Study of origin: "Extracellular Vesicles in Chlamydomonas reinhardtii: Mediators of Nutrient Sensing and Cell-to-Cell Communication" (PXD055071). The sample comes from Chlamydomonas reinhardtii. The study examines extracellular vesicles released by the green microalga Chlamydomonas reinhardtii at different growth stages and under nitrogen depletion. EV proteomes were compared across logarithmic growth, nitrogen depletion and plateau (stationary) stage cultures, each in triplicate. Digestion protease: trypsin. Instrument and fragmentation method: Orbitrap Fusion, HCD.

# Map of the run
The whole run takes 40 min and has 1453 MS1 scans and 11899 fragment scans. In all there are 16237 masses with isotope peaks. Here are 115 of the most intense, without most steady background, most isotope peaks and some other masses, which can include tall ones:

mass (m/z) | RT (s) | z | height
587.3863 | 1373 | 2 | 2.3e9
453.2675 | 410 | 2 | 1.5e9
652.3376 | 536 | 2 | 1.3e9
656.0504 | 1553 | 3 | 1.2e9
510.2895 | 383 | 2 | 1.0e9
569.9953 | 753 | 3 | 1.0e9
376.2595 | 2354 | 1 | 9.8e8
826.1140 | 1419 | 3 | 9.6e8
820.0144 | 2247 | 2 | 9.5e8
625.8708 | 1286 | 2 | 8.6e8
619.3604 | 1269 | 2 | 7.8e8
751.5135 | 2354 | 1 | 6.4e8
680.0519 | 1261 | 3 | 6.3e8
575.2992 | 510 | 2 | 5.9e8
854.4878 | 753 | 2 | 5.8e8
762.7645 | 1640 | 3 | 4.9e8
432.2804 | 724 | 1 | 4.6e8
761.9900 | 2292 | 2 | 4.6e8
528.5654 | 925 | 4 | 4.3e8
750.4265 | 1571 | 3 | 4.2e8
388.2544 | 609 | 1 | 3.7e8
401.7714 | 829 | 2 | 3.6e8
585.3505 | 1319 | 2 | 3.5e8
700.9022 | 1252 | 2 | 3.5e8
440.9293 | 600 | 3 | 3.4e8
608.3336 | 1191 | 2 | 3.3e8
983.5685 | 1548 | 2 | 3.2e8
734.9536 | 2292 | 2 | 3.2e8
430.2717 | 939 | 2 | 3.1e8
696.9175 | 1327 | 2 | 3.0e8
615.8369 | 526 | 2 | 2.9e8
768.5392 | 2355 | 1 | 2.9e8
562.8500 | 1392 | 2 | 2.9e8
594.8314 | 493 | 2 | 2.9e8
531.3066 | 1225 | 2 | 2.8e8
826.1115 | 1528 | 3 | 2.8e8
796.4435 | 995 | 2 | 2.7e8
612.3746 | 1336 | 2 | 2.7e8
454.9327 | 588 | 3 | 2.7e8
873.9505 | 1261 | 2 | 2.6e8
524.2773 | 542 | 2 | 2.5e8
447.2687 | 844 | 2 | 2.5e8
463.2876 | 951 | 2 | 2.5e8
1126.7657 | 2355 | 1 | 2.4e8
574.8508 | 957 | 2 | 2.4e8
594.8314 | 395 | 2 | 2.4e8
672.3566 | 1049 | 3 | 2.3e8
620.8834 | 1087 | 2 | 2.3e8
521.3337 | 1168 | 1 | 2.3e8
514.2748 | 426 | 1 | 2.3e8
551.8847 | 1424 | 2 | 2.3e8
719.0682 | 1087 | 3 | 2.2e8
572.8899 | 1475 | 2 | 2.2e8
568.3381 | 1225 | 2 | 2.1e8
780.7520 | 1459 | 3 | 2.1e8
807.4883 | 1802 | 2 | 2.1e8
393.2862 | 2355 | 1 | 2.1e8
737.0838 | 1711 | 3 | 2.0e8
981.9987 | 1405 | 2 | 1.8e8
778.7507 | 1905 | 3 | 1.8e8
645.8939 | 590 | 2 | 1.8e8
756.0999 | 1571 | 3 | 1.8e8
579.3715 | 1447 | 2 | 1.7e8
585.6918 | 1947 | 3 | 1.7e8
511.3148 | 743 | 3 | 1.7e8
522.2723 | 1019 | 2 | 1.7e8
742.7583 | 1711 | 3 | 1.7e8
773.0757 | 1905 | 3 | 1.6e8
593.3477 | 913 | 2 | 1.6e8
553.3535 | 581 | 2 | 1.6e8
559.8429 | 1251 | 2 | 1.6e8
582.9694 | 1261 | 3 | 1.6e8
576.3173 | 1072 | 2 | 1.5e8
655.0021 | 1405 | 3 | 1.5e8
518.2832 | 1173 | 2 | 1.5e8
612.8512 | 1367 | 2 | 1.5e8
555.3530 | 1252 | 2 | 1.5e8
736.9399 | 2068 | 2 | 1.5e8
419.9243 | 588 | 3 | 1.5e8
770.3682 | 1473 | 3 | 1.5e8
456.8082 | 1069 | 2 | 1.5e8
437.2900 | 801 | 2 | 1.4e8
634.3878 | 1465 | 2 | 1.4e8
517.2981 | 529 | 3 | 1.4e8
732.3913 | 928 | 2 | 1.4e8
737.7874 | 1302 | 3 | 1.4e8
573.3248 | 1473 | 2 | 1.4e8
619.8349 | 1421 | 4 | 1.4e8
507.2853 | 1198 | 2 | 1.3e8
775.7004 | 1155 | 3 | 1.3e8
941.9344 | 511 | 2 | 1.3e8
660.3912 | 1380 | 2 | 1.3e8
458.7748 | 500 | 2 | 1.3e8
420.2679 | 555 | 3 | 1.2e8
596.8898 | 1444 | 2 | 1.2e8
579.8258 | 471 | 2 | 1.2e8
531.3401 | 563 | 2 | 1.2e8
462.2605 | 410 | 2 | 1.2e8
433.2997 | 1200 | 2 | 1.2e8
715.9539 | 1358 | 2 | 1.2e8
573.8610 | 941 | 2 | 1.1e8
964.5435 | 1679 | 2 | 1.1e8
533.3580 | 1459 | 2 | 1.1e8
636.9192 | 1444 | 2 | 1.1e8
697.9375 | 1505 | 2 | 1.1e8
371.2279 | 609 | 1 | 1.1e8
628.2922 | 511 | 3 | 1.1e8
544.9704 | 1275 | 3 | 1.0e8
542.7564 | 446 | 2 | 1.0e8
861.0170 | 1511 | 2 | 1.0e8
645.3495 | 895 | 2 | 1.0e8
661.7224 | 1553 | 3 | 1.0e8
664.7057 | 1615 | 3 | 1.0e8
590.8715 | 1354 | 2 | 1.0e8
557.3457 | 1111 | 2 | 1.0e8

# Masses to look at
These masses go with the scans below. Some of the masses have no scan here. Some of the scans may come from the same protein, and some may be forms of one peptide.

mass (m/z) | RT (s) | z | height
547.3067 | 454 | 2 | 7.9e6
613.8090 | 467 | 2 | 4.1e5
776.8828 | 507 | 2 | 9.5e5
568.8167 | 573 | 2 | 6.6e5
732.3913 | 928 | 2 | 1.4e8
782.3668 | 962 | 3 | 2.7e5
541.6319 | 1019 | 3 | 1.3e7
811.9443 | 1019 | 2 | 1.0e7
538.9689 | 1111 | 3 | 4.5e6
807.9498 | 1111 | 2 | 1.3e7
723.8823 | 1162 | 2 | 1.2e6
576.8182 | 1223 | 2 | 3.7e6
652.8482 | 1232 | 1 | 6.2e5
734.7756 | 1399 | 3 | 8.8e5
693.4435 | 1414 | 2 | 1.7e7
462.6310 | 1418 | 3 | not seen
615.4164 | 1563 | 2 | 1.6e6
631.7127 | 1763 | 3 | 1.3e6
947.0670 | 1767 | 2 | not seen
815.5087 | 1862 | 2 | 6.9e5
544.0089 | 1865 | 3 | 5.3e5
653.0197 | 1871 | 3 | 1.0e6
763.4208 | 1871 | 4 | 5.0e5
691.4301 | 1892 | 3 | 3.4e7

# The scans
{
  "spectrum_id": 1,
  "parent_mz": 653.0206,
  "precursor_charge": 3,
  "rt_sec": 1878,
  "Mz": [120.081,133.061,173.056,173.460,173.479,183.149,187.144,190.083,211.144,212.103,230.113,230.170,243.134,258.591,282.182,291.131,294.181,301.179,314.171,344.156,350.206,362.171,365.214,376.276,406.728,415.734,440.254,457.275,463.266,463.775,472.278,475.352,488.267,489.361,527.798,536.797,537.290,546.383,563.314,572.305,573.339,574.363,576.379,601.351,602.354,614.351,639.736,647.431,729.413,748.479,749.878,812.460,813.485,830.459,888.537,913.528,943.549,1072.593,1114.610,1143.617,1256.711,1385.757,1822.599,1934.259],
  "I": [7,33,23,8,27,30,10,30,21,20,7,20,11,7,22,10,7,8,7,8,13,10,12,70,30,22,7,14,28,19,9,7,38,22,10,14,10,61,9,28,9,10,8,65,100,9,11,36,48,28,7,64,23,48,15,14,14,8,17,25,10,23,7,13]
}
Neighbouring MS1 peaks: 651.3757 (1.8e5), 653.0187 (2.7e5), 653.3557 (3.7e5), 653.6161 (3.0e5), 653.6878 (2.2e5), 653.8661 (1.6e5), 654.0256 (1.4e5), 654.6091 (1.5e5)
Ions assigned: 601.351 b(4); 830.459 b(6); 729.413 b(5); 488.267 b(3); 133.061 y(1); 190.083 y(2); 572.305 y(6); 1143.617 b(9); 173.056 y(2)-NH3; 1385.757 b(11); 282.182 internal-PIA; 212.103 internal-ATG-H2O; 230.170 whole tag; 943.549 b(7); 291.131 y(3); 1256.711 b(10); 362.171 y(4); 1072.593 b(8); 344.156 y(4)-H2O; 314.171 internal-IEA; 230.113 internal-ATG; 440.254 internal-PIATG
Interpretation: (+229.16)-GNSIQTIEALEPIATGN - 99%

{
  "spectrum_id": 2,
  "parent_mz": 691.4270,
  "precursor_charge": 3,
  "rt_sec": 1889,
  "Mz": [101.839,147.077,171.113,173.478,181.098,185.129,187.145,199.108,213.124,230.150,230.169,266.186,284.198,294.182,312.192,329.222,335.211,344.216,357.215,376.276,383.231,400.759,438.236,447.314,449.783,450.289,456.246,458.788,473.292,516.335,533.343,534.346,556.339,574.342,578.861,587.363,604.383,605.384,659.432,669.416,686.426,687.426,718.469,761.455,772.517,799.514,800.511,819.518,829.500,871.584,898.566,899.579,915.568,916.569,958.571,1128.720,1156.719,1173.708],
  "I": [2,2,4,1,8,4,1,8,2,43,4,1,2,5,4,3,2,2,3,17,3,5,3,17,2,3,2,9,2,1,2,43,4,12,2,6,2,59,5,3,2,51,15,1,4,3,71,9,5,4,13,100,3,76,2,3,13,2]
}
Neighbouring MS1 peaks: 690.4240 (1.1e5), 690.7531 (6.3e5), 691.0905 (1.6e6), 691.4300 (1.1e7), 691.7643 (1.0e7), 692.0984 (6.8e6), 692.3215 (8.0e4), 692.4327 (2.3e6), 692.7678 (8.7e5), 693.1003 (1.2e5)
Ions assigned: none made
Interpretation: not identified

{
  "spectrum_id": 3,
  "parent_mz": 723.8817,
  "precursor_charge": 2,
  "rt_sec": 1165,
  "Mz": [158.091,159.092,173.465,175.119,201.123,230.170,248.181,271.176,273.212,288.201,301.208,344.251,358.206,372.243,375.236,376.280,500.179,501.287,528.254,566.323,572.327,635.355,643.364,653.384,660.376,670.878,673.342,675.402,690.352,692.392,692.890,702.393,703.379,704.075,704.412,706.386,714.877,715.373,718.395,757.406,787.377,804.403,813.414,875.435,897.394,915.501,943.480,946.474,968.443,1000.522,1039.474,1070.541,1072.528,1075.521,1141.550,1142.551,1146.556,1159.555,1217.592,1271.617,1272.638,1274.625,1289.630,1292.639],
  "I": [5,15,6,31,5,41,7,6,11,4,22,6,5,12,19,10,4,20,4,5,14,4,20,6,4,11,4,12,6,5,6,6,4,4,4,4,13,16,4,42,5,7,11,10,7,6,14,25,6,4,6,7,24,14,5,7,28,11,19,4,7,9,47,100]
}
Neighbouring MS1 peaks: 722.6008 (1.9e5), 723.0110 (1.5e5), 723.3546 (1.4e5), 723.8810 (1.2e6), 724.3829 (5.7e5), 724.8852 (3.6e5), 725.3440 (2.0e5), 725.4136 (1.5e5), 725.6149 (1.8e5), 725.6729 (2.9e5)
Ions assigned: 757.406 b(6); 230.170 whole tag; 175.119 y(1); 1146.556 y(10); 946.474 y(8); 1072.528 b(8); 301.208 b(1); 643.364 b(5); 501.287 b(3); 375.236 y(3); 715.373 precursor-NH3^2; 159.092 imm W; 943.480 b(7); 1075.521 y(9); 572.327 b(4); 714.877 precursor-H2O^2; 372.243 b(2); 273.212 a(1); 1159.555 b(9); 875.435 y(7); 1272.638 b(10); 1142.551 b(9)-NH3; 804.403 y(6); 271.176 y(2)-NH3; 690.352 y(5); 344.251 a(2); 358.206 y(3)-NH3; 787.377 y(6)-NH3; 201.123 internal-SL; 1141.550 b(9)-H2O; 158.091 y(1)-NH3; 288.201 y(2); 673.342 y(5)-NH3
Interpretation: (+229.16)-AAEAANWESLR - 99%

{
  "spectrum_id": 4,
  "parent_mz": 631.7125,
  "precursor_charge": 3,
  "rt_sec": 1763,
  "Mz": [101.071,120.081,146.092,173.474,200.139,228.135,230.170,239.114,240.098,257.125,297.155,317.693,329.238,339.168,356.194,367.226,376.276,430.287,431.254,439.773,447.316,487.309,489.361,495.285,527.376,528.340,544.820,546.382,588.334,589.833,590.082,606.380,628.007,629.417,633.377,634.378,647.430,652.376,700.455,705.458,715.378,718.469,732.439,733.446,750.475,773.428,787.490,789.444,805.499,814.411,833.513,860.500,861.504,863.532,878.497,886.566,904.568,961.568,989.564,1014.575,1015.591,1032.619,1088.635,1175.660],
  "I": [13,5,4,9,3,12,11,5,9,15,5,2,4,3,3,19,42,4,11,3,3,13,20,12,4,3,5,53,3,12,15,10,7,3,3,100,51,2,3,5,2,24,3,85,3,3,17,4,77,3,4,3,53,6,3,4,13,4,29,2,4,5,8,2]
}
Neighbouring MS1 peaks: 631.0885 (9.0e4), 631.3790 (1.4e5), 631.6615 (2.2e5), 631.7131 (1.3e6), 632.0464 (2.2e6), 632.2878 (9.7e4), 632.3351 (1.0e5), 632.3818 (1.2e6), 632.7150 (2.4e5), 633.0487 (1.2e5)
Ions assigned: 634.378 b(4); 733.446 b(5); 805.499 y(6); 861.504 b(6); 546.382 y(3); 647.430 y(4); 376.276 y(1); 989.564 b(7); 718.469 y(5); 489.361 y(2); 787.490 y(6)-H2O; 257.125 internal-QQ; 487.309 b(3); 904.568 y(7); 101.071 imm Q; 228.135 internal-VQ; 230.170 whole tag; 606.380 a(4); 1088.635 b(8); 1032.619 y(8); 120.081 imm F; 886.566 y(7)-H2O; 329.238 b(1); 961.568 a(7); 833.513 a(6); 430.287 b(2); 356.194 internal-VQQ; 700.455 y(5)-H2O; 200.139 internal-VQ-CO; 629.417 y(4)-H2O; 1175.660 b(9)
Interpretation: (+229.16)-VTGFVQQVSATGLK(+229.16) - 99%

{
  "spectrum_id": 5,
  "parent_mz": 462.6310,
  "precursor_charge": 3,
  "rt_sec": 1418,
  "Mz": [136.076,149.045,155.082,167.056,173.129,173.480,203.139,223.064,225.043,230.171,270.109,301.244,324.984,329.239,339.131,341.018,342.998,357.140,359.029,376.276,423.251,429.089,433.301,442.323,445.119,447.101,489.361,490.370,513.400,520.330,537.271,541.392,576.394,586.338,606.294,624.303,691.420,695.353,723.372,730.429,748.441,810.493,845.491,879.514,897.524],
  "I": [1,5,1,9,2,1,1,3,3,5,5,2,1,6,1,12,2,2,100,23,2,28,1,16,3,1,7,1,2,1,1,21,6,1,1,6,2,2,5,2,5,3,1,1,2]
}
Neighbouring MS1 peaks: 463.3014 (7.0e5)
Ions assigned: 376.276 y(1); 541.392 b(3); 442.323 b(2); 489.361 y(2); 576.394 y(3); 329.239 b(1); 748.441 y(5); 270.109 internal-PGD; 230.171 whole tag; 810.493 b(6); 691.420 y(4); 423.251 y(6)^2; 897.524 b(7); 301.244 a(1); 513.400 a(3); 730.429 y(5)-H2O; 357.140 internal-PGDS; 879.514 b(7)-H2O; 845.491 y(6)
Interpretation: (+229.16)-VIVPGDSLK(+229.16) - 99%

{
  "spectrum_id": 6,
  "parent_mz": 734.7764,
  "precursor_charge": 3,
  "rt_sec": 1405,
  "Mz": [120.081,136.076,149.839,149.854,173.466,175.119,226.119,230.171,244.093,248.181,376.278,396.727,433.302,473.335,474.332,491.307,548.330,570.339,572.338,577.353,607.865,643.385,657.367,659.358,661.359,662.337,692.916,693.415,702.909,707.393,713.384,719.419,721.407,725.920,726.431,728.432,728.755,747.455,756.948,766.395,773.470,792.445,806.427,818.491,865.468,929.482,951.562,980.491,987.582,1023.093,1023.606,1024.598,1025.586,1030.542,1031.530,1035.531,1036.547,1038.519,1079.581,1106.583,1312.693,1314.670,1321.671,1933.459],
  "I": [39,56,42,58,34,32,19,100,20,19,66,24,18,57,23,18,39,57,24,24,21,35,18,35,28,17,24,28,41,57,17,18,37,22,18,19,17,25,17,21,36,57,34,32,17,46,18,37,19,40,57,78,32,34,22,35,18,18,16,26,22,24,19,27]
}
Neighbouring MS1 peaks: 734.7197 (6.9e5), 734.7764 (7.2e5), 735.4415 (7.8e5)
Ions assigned: 230.171 whole tag; 376.278 y(1); 773.470 y(11)^2; 643.385 b(9)^2; 818.491 y(6); 693.415 b(10)^2 13C; 747.455 y(5); 692.916 b(10)^2; 572.338 b(7)^2; 577.353 y(3); 607.865 b(8)^2; 728.432 b(11)^2; 657.367 b(5); 951.562 y(15)^2; 719.419 b(11)-H2O^2; 756.948 b(12)^2
Interpretation: (+229.16)-AALGDK(+229.16)EAAVAGLSNK(+229.16) - 99%

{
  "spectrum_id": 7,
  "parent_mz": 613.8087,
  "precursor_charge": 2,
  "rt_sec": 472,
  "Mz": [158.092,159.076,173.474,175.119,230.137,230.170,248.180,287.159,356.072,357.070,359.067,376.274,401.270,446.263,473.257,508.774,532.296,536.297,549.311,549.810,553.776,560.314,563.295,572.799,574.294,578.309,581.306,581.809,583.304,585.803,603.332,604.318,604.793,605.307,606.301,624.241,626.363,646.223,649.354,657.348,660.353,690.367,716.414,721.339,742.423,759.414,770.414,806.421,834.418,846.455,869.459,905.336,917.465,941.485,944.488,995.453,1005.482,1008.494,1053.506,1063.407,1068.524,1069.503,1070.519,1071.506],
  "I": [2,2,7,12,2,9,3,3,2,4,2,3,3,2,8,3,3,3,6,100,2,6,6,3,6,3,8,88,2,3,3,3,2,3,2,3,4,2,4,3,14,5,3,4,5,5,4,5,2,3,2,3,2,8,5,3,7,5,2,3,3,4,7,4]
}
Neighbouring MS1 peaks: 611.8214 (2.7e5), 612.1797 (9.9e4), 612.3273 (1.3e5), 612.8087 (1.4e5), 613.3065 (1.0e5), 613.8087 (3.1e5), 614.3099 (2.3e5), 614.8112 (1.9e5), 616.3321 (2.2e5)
Ions assigned: 581.809 precursor-CH4SO^2; 175.119 y(1); 230.170 whole tag; 473.257 b(3); 721.339 b(5); 834.418 b(6); 158.092 y(1)-NH3; 917.465 b(7)-CH4SO
Interpretation: (+229.16)-GADTM(+15.99)IM(+15.99)AR - 90%

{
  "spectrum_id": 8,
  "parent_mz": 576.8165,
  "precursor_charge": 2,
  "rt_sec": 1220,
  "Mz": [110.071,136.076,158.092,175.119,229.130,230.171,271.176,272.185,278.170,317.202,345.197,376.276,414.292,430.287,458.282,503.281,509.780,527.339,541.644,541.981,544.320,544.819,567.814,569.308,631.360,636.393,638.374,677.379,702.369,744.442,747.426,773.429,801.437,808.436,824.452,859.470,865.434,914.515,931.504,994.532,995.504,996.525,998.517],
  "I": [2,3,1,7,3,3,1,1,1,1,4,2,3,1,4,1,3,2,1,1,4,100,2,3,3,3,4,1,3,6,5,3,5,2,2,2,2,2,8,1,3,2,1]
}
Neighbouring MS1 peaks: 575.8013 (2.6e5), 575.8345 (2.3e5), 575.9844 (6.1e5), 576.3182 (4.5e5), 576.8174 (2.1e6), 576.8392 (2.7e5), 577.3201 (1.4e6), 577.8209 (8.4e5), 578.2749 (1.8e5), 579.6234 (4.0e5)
Ions assigned: 544.819 precursor-CH4SO^2; 175.119 y(1); 744.442 y(6)-CH4SO; 801.437 b(5)-CH4SO; 345.197 b(1); 458.282 b(2); 638.374 b(4)-CH4SO; 136.076 imm Y; 230.171 whole tag; 631.360 y(5)-CH4SO; 702.369 b(4); 914.515 b(6)-CH4SO; 865.434 b(5); 527.339 a(3); 808.436 y(6); 567.814 precursor-H2O^2; 430.287 a(2); 317.202 a(1); 271.176 y(2)-NH3; 158.092 y(1)-NH3
Interpretation: (+229.16)-DLPM(+15.99)YLR - 99%

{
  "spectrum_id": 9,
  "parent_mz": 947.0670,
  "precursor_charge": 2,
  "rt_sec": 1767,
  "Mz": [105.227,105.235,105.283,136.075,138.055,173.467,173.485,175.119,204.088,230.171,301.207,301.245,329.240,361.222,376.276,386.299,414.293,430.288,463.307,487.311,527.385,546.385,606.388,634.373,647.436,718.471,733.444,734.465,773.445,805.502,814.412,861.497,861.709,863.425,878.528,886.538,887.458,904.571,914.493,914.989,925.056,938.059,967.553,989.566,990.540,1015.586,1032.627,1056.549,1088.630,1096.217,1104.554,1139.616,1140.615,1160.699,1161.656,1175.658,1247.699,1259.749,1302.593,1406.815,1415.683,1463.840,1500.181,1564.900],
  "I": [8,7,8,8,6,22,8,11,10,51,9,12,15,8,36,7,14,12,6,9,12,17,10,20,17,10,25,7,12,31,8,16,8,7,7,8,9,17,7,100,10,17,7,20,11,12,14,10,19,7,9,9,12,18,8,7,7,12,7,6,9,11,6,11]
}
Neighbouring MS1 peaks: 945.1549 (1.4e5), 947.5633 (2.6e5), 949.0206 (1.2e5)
The same neutral mass as scan 4, in a different charge state and at about the same time. Recurring here: that scan's b(9), y(1), y(3), y(4), y(5), y(6), y(7) and y(8).
Ions assigned: 230.171 whole tag; 376.276 y(1); 805.502 y(6); 733.444 b(5); 634.373 b(4); 989.566 b(7); 1088.630 b(8); 1160.699 y(9); 647.436 y(4); 546.385 y(3); 904.571 y(7); 938.059 precursor-H2O^2; 861.497 b(6); 329.240 b(1); 1032.627 y(8); 1015.586 y(8)-NH3; 1259.749 y(10); 301.245 a(1); 430.288 b(2); 1463.840 y(12); 1564.900 y(13); 718.471 y(5); 487.311 b(3); 1175.658 b(9); 1406.815 y(11)
Interpretation: (+229.16)-VTGFVQQVSATGLK(+229.16) - 99%

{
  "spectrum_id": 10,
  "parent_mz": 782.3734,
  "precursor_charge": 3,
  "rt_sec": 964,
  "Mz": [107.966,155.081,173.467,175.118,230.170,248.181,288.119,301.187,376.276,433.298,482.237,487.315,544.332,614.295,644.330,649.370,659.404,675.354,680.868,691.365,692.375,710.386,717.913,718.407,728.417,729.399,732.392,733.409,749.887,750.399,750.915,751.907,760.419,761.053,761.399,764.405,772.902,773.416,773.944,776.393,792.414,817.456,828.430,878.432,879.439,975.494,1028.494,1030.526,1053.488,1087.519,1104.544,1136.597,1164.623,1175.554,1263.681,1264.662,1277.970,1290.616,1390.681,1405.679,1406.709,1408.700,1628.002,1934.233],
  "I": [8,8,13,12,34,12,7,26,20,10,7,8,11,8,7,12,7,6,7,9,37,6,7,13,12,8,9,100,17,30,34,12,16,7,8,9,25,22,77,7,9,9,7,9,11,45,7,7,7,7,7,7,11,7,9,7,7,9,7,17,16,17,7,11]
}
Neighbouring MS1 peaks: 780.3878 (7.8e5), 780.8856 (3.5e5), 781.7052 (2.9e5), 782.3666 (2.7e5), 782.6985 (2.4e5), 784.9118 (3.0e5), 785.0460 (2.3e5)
Ions assigned: 975.494 y(9); 692.375 y(6); 230.170 whole tag; 728.417 b(6)-CH4SO; 175.118 y(1); 544.332 b(4); 879.439 y(8) 13C; 691.365 b(5); 792.414 b(6); 878.432 y(8); 487.315 b(3); 1390.681 y(13); 482.237 y(4); 1175.554 b(10)-CH4SO; 1053.488 b(8); 675.354 y(6)-NH3
Interpretation: (+229.16)-GLSGM(+15.99)TC(+57.02)TGEQPGEPIYSGR at M+3 - 95%

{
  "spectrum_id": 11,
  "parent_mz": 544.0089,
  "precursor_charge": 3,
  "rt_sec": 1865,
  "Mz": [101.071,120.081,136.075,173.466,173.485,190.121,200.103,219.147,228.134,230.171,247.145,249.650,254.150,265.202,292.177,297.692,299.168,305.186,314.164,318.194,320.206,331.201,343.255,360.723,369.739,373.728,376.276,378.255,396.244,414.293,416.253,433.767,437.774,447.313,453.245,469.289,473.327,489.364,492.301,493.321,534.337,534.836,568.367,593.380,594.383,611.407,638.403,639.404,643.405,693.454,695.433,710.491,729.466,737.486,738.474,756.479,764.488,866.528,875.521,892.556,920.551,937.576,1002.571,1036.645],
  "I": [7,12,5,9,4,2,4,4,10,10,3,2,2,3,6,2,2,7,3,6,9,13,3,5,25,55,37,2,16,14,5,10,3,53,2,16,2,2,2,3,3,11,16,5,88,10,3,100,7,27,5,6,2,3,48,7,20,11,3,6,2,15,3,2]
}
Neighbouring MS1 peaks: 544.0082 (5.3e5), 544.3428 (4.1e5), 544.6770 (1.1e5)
Ions assigned: 639.404 b(5); 594.383 y(3); 447.313 y(2); 738.474 b(6); 376.276 y(1); 693.454 y(4); 764.488 y(5); 568.367 b(4); 937.576 b(8); 414.293 b(2); 120.081 imm F; 866.528 b(7); 228.134 internal-VQ; 611.407 a(5); 230.171 whole tag; 101.071 imm Q; 892.556 y(6); 200.103 internal-QA; 219.147 internal-VF-CO; 875.521 y(6)-NH3; 247.145 internal-VF; 343.255 b(1); 920.551 b(8)-NH3; 1036.645 b(9); 453.245 internal-PGAVQ; 297.692 y(3)^2
Interpretation: (+229.16)-LAPGAVQAVFAK(+229.16) - 99%

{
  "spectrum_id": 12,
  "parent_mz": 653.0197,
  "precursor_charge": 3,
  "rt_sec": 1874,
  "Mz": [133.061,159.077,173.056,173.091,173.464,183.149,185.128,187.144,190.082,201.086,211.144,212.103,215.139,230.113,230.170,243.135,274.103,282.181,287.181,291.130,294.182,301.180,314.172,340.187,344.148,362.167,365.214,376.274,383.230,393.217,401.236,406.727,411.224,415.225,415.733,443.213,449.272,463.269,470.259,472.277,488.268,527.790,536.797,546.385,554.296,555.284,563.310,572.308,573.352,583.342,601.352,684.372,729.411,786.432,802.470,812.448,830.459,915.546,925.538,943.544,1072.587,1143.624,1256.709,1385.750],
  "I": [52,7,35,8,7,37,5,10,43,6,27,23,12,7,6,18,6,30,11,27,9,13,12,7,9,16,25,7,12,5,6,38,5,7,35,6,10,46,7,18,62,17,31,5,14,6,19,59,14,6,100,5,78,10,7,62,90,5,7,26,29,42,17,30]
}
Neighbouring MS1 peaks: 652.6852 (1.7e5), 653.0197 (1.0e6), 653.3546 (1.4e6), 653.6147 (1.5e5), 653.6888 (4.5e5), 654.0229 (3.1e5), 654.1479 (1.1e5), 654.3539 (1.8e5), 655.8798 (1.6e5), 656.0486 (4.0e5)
The same precursor as scan 1 and at about the same time. Recurring here: scan 1's b(9), b(10), b(11), y(1), y(2), y(3), y(4) and y(6).
Ions assigned: 601.352 b(4); 830.459 b(6); 729.411 b(5); 812.448 b(6)-H2O; 488.268 b(3); 572.308 y(6); 133.061 y(1); 190.082 y(2); 1143.624 b(9); 183.149 internal-PI-CO; 173.056 y(2)-NH3; 1385.750 b(11); 282.181 internal-PIA; 1072.587 b(8); 291.130 y(3); 211.144 internal-PI; 943.544 b(7); 212.103 internal-QT-H2O; 243.135 internal-IE; 1256.709 b(10); 362.167 y(4); 554.296 y(6)-H2O; 383.230 internal-PIAT; 314.172 internal-IEA; 215.139 internal-TI; 187.144 internal-TI-CO; 173.091 internal-AT; 925.538 b(7)-H2O; 340.187 internal-LEP; 802.470 a(6); 230.113 internal-QT; 159.077 internal-TG; 470.259 b(3)-H2O; 583.342 b(4)-H2O; 443.213 internal-EALE; 201.086 internal-EA; 555.284 y(6)-NH3; 274.103 y(3)-NH3; 401.236 b(2); 230.170 whole tag; 915.546 a(7); 185.128 internal-AL; 411.224 internal-ALEP
Interpretation: (+229.16)-GNSIQTIEALEPIATGN - 99%

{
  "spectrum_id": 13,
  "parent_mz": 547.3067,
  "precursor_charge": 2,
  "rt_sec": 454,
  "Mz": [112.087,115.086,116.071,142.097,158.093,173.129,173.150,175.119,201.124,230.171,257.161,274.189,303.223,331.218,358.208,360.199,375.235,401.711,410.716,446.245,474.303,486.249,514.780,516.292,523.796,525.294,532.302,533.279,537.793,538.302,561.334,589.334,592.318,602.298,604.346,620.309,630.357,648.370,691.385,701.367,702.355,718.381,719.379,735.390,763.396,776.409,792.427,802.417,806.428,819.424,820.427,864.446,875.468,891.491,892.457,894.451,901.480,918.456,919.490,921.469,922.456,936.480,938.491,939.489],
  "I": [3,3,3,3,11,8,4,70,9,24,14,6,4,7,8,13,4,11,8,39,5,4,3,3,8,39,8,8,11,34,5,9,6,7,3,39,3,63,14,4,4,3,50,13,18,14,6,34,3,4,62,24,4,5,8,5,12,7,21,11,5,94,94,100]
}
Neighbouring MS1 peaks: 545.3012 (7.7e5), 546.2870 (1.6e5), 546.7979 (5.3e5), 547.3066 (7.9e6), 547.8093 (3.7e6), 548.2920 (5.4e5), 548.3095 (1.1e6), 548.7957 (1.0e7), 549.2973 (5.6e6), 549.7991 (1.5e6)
Ions assigned: 175.119 y(1); 648.370 y(6); 820.427 b(6); 719.379 b(5); 620.309 b(4); 446.245 b(2); 538.302 precursor-H2O^2; 802.417 b(6)-H2O; 230.171 whole tag; 919.490 b(7); 763.396 y(7); 257.161 y(2)-NH3; 691.385 a(5); 901.480 b(7)-H2O; 158.093 y(1)-NH3; 201.124 internal-VT; 358.208 y(3)-NH3; 173.129 internal-VT-CO; 533.279 b(3); 602.298 b(4)-H2O; 331.218 b(1); 592.318 a(4); 792.427 a(6); 274.189 y(2); 474.303 y(4); 561.334 y(5); 701.367 b(5)-H2O; 303.223 a(1); 375.235 y(3); 630.357 y(6)-H2O; 112.087 imm R-NH3
Interpretation: (+229.16)-TDSSVTVR - 99%

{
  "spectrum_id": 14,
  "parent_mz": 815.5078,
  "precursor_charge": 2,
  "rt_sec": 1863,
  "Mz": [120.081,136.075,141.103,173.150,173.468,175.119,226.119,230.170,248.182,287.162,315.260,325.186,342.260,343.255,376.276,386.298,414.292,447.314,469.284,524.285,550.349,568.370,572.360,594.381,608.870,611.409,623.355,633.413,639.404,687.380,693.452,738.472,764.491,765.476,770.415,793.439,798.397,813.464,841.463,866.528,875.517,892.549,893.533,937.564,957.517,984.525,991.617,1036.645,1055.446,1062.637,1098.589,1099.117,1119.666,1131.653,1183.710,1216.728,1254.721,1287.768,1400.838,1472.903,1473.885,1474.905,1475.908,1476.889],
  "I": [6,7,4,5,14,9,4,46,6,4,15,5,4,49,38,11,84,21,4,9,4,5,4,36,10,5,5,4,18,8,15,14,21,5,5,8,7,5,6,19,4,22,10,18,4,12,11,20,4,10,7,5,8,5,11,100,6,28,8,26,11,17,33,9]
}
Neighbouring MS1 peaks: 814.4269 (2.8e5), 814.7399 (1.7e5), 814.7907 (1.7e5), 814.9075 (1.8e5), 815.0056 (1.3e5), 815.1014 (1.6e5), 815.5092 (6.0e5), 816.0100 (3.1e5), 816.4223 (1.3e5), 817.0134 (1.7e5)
Same neutral mass as scan 11, in a different charge state and at about the same time. Recurring here: scan 11's b(8), b(9), y(1), y(2), y(3), y(4), y(5) and y(6).
Ions assigned: 1216.728 y(10); 414.292 b(2); 343.255 b(1); 230.170 whole tag; 376.276 y(1); 594.381 y(3); 1287.768 y(11); 892.549 y(6); 447.314 y(2); 764.491 y(5); 1036.645 b(9); 866.528 b(7); 937.564 b(8); 639.404 b(5); 315.260 a(1); 693.452 y(4); 738.472 b(6); 386.298 a(2); 991.617 y(7); 1183.710 b(10); 1062.637 y(8); 608.870 y(10)^2; 524.285 internal-PGAVQA; 1119.666 y(9); 120.081 imm F; 611.409 a(5); 325.186 internal-PGAV; 568.370 b(4); 226.119 internal-APG; 550.349 b(4)-H2O; 875.517 y(6)-NH3
Interpretation: (+229.16)-LAPGAVQAVFAK(+229.16) - 99%

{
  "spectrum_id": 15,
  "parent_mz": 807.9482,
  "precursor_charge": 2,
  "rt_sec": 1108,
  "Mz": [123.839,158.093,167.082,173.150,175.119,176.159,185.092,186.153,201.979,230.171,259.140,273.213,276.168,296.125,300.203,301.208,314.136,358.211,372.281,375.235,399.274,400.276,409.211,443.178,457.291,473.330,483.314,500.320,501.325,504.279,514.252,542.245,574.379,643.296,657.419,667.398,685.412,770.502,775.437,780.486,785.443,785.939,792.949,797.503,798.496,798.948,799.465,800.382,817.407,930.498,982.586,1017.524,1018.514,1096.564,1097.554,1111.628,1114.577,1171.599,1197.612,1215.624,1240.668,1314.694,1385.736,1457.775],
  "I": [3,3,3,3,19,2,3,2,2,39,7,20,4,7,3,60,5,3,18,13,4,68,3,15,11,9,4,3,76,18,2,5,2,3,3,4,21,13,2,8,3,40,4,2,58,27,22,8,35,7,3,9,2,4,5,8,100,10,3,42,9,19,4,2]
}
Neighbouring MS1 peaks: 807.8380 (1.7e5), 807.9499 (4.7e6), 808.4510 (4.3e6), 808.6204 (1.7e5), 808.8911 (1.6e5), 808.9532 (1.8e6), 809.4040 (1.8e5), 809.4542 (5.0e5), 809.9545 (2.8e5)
Ions assigned: 1114.577 y(10); 501.325 b(3); 400.276 b(2); 301.208 b(1); 798.496 b(6); 1215.624 y(11); 230.171 whole tag; 817.407 y(7); 798.948 precursor-H2O^2; 685.412 b(5); 273.213 a(1); 175.119 y(1); 1314.694 y(12); 504.279 y(4); 372.281 a(2); 443.178 internal-PSEE; 375.235 y(3); 770.502 a(6); 1240.668 b(10); 1017.524 y(9); 473.330 a(3); 780.486 b(6)-H2O; 800.382 y(7)-NH3; 1111.628 b(9); 259.140 y(2)-NH3; 296.125 internal-PSE-H2O; 930.498 y(8); 542.245 internal-PSEEV; 1097.554 y(10)-NH3; 314.136 internal-PSE; 667.398 b(5)-H2O; 483.314 b(3)-H2O; 276.168 y(2); 1096.564 y(10)-H2O; 158.093 y(1)-NH3; 409.211 y(7)^2; 982.586 b(8); 657.419 a(5); 185.092 internal-PS; 358.211 y(3)-NH3; 1197.612 y(11)-H2O; 167.082 internal-PS-H2O; 643.296 internal-PSEEVT
Interpretation: (+229.16)-AVTPSLPSEEVTR - 99%

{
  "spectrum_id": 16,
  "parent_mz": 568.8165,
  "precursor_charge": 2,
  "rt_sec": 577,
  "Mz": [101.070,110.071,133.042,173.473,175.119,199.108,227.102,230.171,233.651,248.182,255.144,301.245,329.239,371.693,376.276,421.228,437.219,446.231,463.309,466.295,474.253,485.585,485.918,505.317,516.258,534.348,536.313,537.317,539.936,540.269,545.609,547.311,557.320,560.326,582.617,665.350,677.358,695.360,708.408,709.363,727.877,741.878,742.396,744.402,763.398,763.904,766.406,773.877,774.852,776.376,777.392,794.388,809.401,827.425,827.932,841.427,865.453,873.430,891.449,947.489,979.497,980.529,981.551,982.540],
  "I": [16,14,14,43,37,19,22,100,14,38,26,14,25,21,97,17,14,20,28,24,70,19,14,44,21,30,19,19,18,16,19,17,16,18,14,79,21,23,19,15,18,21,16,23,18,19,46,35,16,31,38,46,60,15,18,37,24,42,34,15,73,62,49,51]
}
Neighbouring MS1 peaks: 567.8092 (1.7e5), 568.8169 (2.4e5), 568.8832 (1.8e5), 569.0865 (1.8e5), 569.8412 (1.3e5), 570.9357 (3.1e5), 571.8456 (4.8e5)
Ions assigned: 230.171 whole tag; 766.406 b(6); 175.119 y(1); 255.144 y(2)-NH3; 865.453 b(7); 744.402 y(8); 695.360 b(5); 677.358 b(5)-H2O
Interpretation: (+229.16)-YSSGAAVPR - 80%

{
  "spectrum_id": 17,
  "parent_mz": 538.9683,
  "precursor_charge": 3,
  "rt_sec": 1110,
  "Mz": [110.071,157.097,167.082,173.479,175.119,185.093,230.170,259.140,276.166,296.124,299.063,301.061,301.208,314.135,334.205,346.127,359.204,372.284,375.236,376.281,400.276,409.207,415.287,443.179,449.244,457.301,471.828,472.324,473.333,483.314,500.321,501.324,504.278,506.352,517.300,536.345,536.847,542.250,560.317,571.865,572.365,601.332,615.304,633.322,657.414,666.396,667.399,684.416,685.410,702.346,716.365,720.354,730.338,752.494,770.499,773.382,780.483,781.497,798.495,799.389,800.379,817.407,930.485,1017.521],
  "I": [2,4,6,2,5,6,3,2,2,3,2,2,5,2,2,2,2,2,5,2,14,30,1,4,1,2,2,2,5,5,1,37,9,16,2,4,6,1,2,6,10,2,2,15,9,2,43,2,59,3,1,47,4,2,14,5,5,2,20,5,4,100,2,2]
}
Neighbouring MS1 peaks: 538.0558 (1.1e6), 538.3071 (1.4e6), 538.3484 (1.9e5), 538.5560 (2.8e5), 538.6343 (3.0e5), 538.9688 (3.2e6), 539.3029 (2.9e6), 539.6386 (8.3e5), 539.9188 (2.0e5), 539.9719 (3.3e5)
Same neutral mass as scan 15, at another charge and at about the same time. Recurring here: that scan's y(1), y(2), y(3), y(4), y(7), y(7)^2, y(8) and y(9).
Ions assigned: 817.407 y(7); 685.410 b(5); 720.354 y(6); 667.399 b(5)-H2O; 501.324 b(3); 409.207 y(7)^2; 798.495 b(6); 633.322 y(5); 770.499 a(6); 400.276 b(2); 504.278 y(4); 657.414 a(5); 167.082 internal-PS-H2O; 185.093 internal-PS; 175.119 y(1); 301.208 b(1); 473.333 a(3); 483.314 b(3)-H2O; 375.236 y(3); 780.483 b(6)-H2O; 799.389 y(7)-H2O; 800.379 y(7)-NH3; 157.097 internal-PS-CO; 443.179 internal-PSEE; 230.170 whole tag; 702.346 y(6)-H2O; 296.124 internal-PSE-H2O; 930.485 y(8); 259.140 y(2)-NH3; 276.166 y(2); 372.284 a(2); 1017.521 y(9); 314.135 internal-PSE; 346.127 internal-SEE; 542.250 internal-PSEEV
Interpretation: (+229.16)-AVTPSLPSEEVTR - 99%

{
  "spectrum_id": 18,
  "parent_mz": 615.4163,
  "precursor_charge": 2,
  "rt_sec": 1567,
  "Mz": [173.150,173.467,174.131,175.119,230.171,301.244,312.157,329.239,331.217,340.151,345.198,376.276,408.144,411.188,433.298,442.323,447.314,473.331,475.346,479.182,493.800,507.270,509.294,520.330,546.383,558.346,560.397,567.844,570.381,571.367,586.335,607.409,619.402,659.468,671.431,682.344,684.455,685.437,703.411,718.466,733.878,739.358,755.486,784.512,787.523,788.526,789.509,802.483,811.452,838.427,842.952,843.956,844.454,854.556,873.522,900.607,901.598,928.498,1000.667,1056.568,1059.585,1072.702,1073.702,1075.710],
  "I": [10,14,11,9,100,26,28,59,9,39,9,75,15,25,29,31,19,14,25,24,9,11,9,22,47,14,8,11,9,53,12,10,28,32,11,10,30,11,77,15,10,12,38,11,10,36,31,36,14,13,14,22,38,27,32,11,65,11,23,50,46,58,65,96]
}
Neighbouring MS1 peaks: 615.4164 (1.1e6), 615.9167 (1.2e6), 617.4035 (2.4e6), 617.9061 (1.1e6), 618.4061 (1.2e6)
Ions assigned: 230.171 whole tag; 376.276 y(1); 901.598 y(6); 329.239 b(1); 571.367 b(3); 546.383 y(3); 755.486 b(5); 659.468 y(4); 442.323 b(2); 684.455 b(4); 854.556 b(6); 301.244 a(1); 475.346 y(2)
Interpretation: (+229.16)-VIEIAVK(+229.16) - 65%; alternatively (+229.16)-IVEIAVK(+229.16) - 10%
The order of two neighbouring residues is in doubt.

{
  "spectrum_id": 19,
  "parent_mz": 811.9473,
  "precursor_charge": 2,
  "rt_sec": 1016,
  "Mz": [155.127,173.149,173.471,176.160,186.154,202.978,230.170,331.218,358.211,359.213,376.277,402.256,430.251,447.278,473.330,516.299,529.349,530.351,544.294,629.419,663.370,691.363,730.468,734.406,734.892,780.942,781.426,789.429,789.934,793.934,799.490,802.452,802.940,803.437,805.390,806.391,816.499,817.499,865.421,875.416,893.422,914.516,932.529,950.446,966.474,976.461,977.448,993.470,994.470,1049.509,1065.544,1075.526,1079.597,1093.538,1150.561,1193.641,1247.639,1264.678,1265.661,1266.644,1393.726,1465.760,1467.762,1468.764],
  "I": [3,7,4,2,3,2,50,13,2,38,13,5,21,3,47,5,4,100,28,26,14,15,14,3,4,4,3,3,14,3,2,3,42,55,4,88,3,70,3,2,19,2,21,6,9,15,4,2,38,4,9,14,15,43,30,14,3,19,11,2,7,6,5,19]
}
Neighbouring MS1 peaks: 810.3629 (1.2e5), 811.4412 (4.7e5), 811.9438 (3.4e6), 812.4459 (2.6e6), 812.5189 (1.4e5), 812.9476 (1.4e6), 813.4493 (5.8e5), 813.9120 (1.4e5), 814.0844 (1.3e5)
Ions assigned: 530.351 y(3); 806.391 b(5); 817.499 y(6); 803.437 precursor-NH3^2; 230.170 whole tag; 473.330 y(2); 1093.538 b(8); 802.940 precursor-H2O^2; 994.470 b(7); 359.213 b(1); 1150.561 b(9); 544.294 b(3); 629.419 y(4); 932.529 y(7); 430.251 b(2); 1264.678 y(10); 893.422 b(6); 1079.597 y(8); 976.461 b(7)-H2O; 691.363 b(4); 730.468 y(5); 1193.641 y(9); 1075.526 b(8)-H2O; 663.370 a(4); 331.218 a(1); 376.277 y(1); 966.474 a(7); 1065.544 a(8); 516.299 a(3); 402.256 a(2); 977.448 b(7)-NH3; 1247.639 y(10)-NH3; 799.490 y(6)-H2O; 875.416 b(6)-H2O; 914.516 y(7)-H2O
Interpretation: (+229.16)-EANFDSTVGPK(+229.16) - 99%

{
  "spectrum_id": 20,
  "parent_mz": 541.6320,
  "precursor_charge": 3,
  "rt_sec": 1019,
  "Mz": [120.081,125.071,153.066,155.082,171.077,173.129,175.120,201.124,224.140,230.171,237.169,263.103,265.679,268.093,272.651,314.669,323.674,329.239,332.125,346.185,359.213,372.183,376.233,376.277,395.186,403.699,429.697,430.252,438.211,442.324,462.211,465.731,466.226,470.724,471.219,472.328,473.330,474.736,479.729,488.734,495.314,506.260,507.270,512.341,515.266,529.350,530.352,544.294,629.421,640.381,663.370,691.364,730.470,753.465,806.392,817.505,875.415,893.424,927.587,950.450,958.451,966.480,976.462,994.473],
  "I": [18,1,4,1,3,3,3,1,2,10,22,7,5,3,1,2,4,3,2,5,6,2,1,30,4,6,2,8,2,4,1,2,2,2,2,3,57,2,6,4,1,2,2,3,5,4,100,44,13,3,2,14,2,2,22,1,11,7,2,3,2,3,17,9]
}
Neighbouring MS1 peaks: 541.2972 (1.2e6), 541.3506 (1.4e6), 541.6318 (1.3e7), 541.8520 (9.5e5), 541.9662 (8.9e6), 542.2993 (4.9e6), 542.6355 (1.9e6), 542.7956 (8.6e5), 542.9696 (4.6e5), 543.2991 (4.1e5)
The same neutral mass as scan 19, at another charge and at about the same time. The peaks in common include scan 19's b(6), b(7), y(1), y(2), y(3), y(4), y(5) and y(6).
Ions assigned: 530.352 y(3); 473.330 y(2); 544.294 b(3); 376.277 y(1); 237.169 y(2)^2; 806.392 b(5); 120.081 imm F; 976.462 b(7)-H2O; 691.364 b(4); 629.421 y(4); 875.415 b(6)-H2O; 230.171 whole tag; 994.473 b(7); 430.252 b(2); 893.424 b(6); 263.103 internal-FD; 359.213 b(1); 265.679 y(3)^2; 173.129 internal-TV-CO; 512.341 y(3)-H2O; 966.480 a(7); 663.370 a(4); 730.470 y(5); 155.082 internal-GP; 817.505 y(6); 201.124 internal-TV
Interpretation: (+229.16)-EANFDSTVGPK(+229.16) - 99%

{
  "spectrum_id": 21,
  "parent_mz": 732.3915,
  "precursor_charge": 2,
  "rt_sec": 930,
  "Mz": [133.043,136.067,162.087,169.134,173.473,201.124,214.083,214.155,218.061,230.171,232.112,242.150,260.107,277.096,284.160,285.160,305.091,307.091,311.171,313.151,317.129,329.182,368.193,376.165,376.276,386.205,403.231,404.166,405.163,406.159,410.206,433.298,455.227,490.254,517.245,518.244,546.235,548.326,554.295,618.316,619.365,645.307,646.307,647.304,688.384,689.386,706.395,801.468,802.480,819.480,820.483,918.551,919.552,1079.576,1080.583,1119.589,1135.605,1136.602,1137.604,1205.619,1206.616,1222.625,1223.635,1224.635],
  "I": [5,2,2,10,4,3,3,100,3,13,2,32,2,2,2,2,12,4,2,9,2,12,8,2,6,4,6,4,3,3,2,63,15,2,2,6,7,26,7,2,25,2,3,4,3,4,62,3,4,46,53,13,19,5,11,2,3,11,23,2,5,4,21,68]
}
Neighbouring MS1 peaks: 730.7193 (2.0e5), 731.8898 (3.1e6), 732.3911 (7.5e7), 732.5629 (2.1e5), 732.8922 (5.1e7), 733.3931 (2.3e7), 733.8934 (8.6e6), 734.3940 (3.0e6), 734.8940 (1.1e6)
Ions assigned: none made
Interpretation: none found

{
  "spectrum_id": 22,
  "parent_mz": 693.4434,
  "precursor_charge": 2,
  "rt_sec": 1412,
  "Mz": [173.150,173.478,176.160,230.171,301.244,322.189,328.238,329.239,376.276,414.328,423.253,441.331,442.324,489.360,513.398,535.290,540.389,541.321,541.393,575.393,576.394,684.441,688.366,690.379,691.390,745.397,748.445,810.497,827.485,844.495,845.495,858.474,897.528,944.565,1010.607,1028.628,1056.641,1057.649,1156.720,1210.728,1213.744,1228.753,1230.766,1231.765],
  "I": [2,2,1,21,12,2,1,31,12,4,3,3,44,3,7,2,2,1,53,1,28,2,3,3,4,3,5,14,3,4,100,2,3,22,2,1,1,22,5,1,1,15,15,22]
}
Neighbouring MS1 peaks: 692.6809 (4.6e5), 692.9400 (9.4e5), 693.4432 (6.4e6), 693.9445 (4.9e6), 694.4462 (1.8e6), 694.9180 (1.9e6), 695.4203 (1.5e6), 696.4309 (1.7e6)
The same neutral mass as scan 5, at another charge and at about the same time. The peaks in common include scan 5's b(6), b(7), y(1), y(2), y(3), y(5), y(6) and y(6)^2.
Ions assigned: 845.495 y(6); 541.393 b(3); 442.324 b(2); 329.239 b(1); 576.394 y(3); 1057.649 y(8); 944.565 y(7); 230.171 whole tag; 810.497 b(6); 376.276 y(1); 301.244 a(1); 513.398 a(3); 748.445 y(5); 414.328 a(2); 423.253 y(6)^2; 489.360 y(2); 827.485 y(6)-H2O; 897.528 b(7); 684.441 precursor-H2O^2; 1010.607 b(8)
Interpretation: (+229.16)-VIVPGDSLK(+229.16) - 99%

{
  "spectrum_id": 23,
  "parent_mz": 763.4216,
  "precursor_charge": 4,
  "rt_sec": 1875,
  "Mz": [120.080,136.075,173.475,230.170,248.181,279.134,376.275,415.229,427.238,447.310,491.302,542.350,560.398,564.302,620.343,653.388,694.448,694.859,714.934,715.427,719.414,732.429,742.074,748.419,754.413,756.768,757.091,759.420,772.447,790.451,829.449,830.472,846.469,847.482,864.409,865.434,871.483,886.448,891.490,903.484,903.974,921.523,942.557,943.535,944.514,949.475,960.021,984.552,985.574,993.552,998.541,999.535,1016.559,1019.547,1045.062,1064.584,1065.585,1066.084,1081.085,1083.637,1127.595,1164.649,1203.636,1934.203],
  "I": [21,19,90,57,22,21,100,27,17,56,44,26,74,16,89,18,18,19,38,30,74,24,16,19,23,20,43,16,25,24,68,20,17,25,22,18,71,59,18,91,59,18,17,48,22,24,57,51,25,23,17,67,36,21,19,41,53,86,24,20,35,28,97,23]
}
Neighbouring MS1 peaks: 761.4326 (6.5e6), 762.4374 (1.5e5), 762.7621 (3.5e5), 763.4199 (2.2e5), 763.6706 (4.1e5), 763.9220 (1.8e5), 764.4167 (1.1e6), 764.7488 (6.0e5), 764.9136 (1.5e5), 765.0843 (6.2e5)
Ions assigned: 376.275 y(1); 903.484 b(13)^2; 620.343 y(3); 719.414 y(4); 829.449 b(7); 960.021 b(14)^2; 230.170 whole tag; 491.302 y(2); 714.934 b(10)^2; 1016.559 b(15)^2; 542.350 b(4); 772.447 b(11)^2; 790.451 y(5); 944.514 y(7)-H2O; 1019.547 y(8); 1045.062 b(16)^2; 891.490 y(6); 942.557 b(8)
Interpretation: (+229.16)-VAAASEAIEK(+229.16)DM(+15.99)DLLGATAVEDK(+229.16) - 99%

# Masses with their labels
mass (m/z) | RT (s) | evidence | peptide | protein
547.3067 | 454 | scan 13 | (+229.16)-TDSSVTVR | Alpha-2-macroglobulin domain-containing protein (A0A2K3CVV5)
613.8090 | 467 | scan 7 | (+229.16)-GADTM(+15.99)IM(+15.99)AR | Phospholipid-transporting ATPase (A0A2K3CT80)
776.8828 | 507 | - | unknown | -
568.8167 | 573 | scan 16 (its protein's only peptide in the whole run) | (+229.16)-YSSGAAVPR (uncertain) | CCAAT-binding factor domain-containing protein (A0A2K3E8I4), if the peptide is right (rests on one peptide)
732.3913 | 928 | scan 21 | unknown | -
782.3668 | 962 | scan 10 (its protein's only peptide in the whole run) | (+229.16)-GLSGM(+15.99)TC(+57.02)TGEQPGEPIYSGR at M+3 | Hydroxyproline-rich cell wall protein (A0A2K3CPW4) (rests on one peptide)
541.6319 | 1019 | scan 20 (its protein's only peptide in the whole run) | (+229.16)-EANFDSTVGPK(+229.16) | PSAG (rests on one peptide)
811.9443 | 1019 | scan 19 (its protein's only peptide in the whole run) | (+229.16)-EANFDSTVGPK(+229.16) | PSAG (rests on one peptide)
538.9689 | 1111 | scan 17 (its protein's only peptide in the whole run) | (+229.16)-AVTPSLPSEEVTR | Uncharacterized protein (A8J8I4) (rests on one peptide)
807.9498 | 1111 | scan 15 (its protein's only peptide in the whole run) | (+229.16)-AVTPSLPSEEVTR | Uncharacterized protein (A8J8I4) (rests on one peptide)
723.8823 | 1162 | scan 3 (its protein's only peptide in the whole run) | (+229.16)-AAEAANWESLR | RB38 (rests on one peptide)
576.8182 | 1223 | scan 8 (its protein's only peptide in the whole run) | (+229.16)-DLPM(+15.99)YLR | Hydroxyproline-rich cell wall protein (A0A2K3CPW4) (rests on one peptide)
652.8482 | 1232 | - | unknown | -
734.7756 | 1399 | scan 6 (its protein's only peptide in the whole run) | (+229.16)-AALGDK(+229.16)EAAVAGLSNK(+229.16) | Leucine zipper transcription factor-like protein 1 (D5LAZ0) (rests on one peptide)
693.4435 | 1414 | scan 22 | (+229.16)-VIVPGDSLK(+229.16) | Alpha-2-macroglobulin domain-containing protein (A0A2K3CVV5)
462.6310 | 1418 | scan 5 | (+229.16)-VIVPGDSLK(+229.16) | Alpha-2-macroglobulin domain-containing protein (A0A2K3CVV5)
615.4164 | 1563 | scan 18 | (+229.16)-VIEIAVK(+229.16) (uncertain) | -
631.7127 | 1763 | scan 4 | (+229.16)-VTGFVQQVSATGLK(+229.16) | Alpha-2-macroglobulin domain-containing protein (A0A2K3CVV5)
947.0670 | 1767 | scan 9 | (+229.16)-VTGFVQQVSATGLK(+229.16) | Alpha-2-macroglobulin domain-containing protein (A0A2K3CVV5)
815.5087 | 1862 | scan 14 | (+229.16)-LAPGAVQAVFAK(+229.16) | Alpha-2-macroglobulin domain-containing protein (A0A2K3CVV5)
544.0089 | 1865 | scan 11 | (+229.16)-LAPGAVQAVFAK(+229.16) | Alpha-2-macroglobulin domain-containing protein (A0A2K3CVV5)
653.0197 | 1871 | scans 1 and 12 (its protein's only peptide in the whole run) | (+229.16)-GNSIQTIEALEPIATGN | Small nuclear ribonucleoprotein G (A8HRS8) (rests on one peptide)
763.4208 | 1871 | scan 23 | (+229.16)-VAAASEAIEK(+229.16)DM(+15.99)DLLGATAVEDK(+229.16) | Phospholipid-transporting ATPase (A0A2K3CT80)
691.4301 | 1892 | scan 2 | unknown | -

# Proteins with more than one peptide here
- Scans 4, 5, 9, 11, 13, 14 and 22: 4 peptides of Alpha-2-macroglobulin domain-containing protein (CHLRE_16g677205v5, A0A2K3CVV5). These scans cover residues 686-708, 1348-1359 and 1490-1497 of its 2326 residues.
- Scans 7 and 23: 2 peptides of Phospholipid-transporting ATPase (CHLRE_16g656500v5, A0A2K3CT80). These scans cover residues 670-678 and 737-759 of its 1243 residues.
- Scans 8 and 10: 2 peptides of Hydroxyproline-rich cell wall protein (CHLRE_17g714800v5, A0A2K3CPW4). These scans cover residues 156-162 and 183-202 of its 422 residues.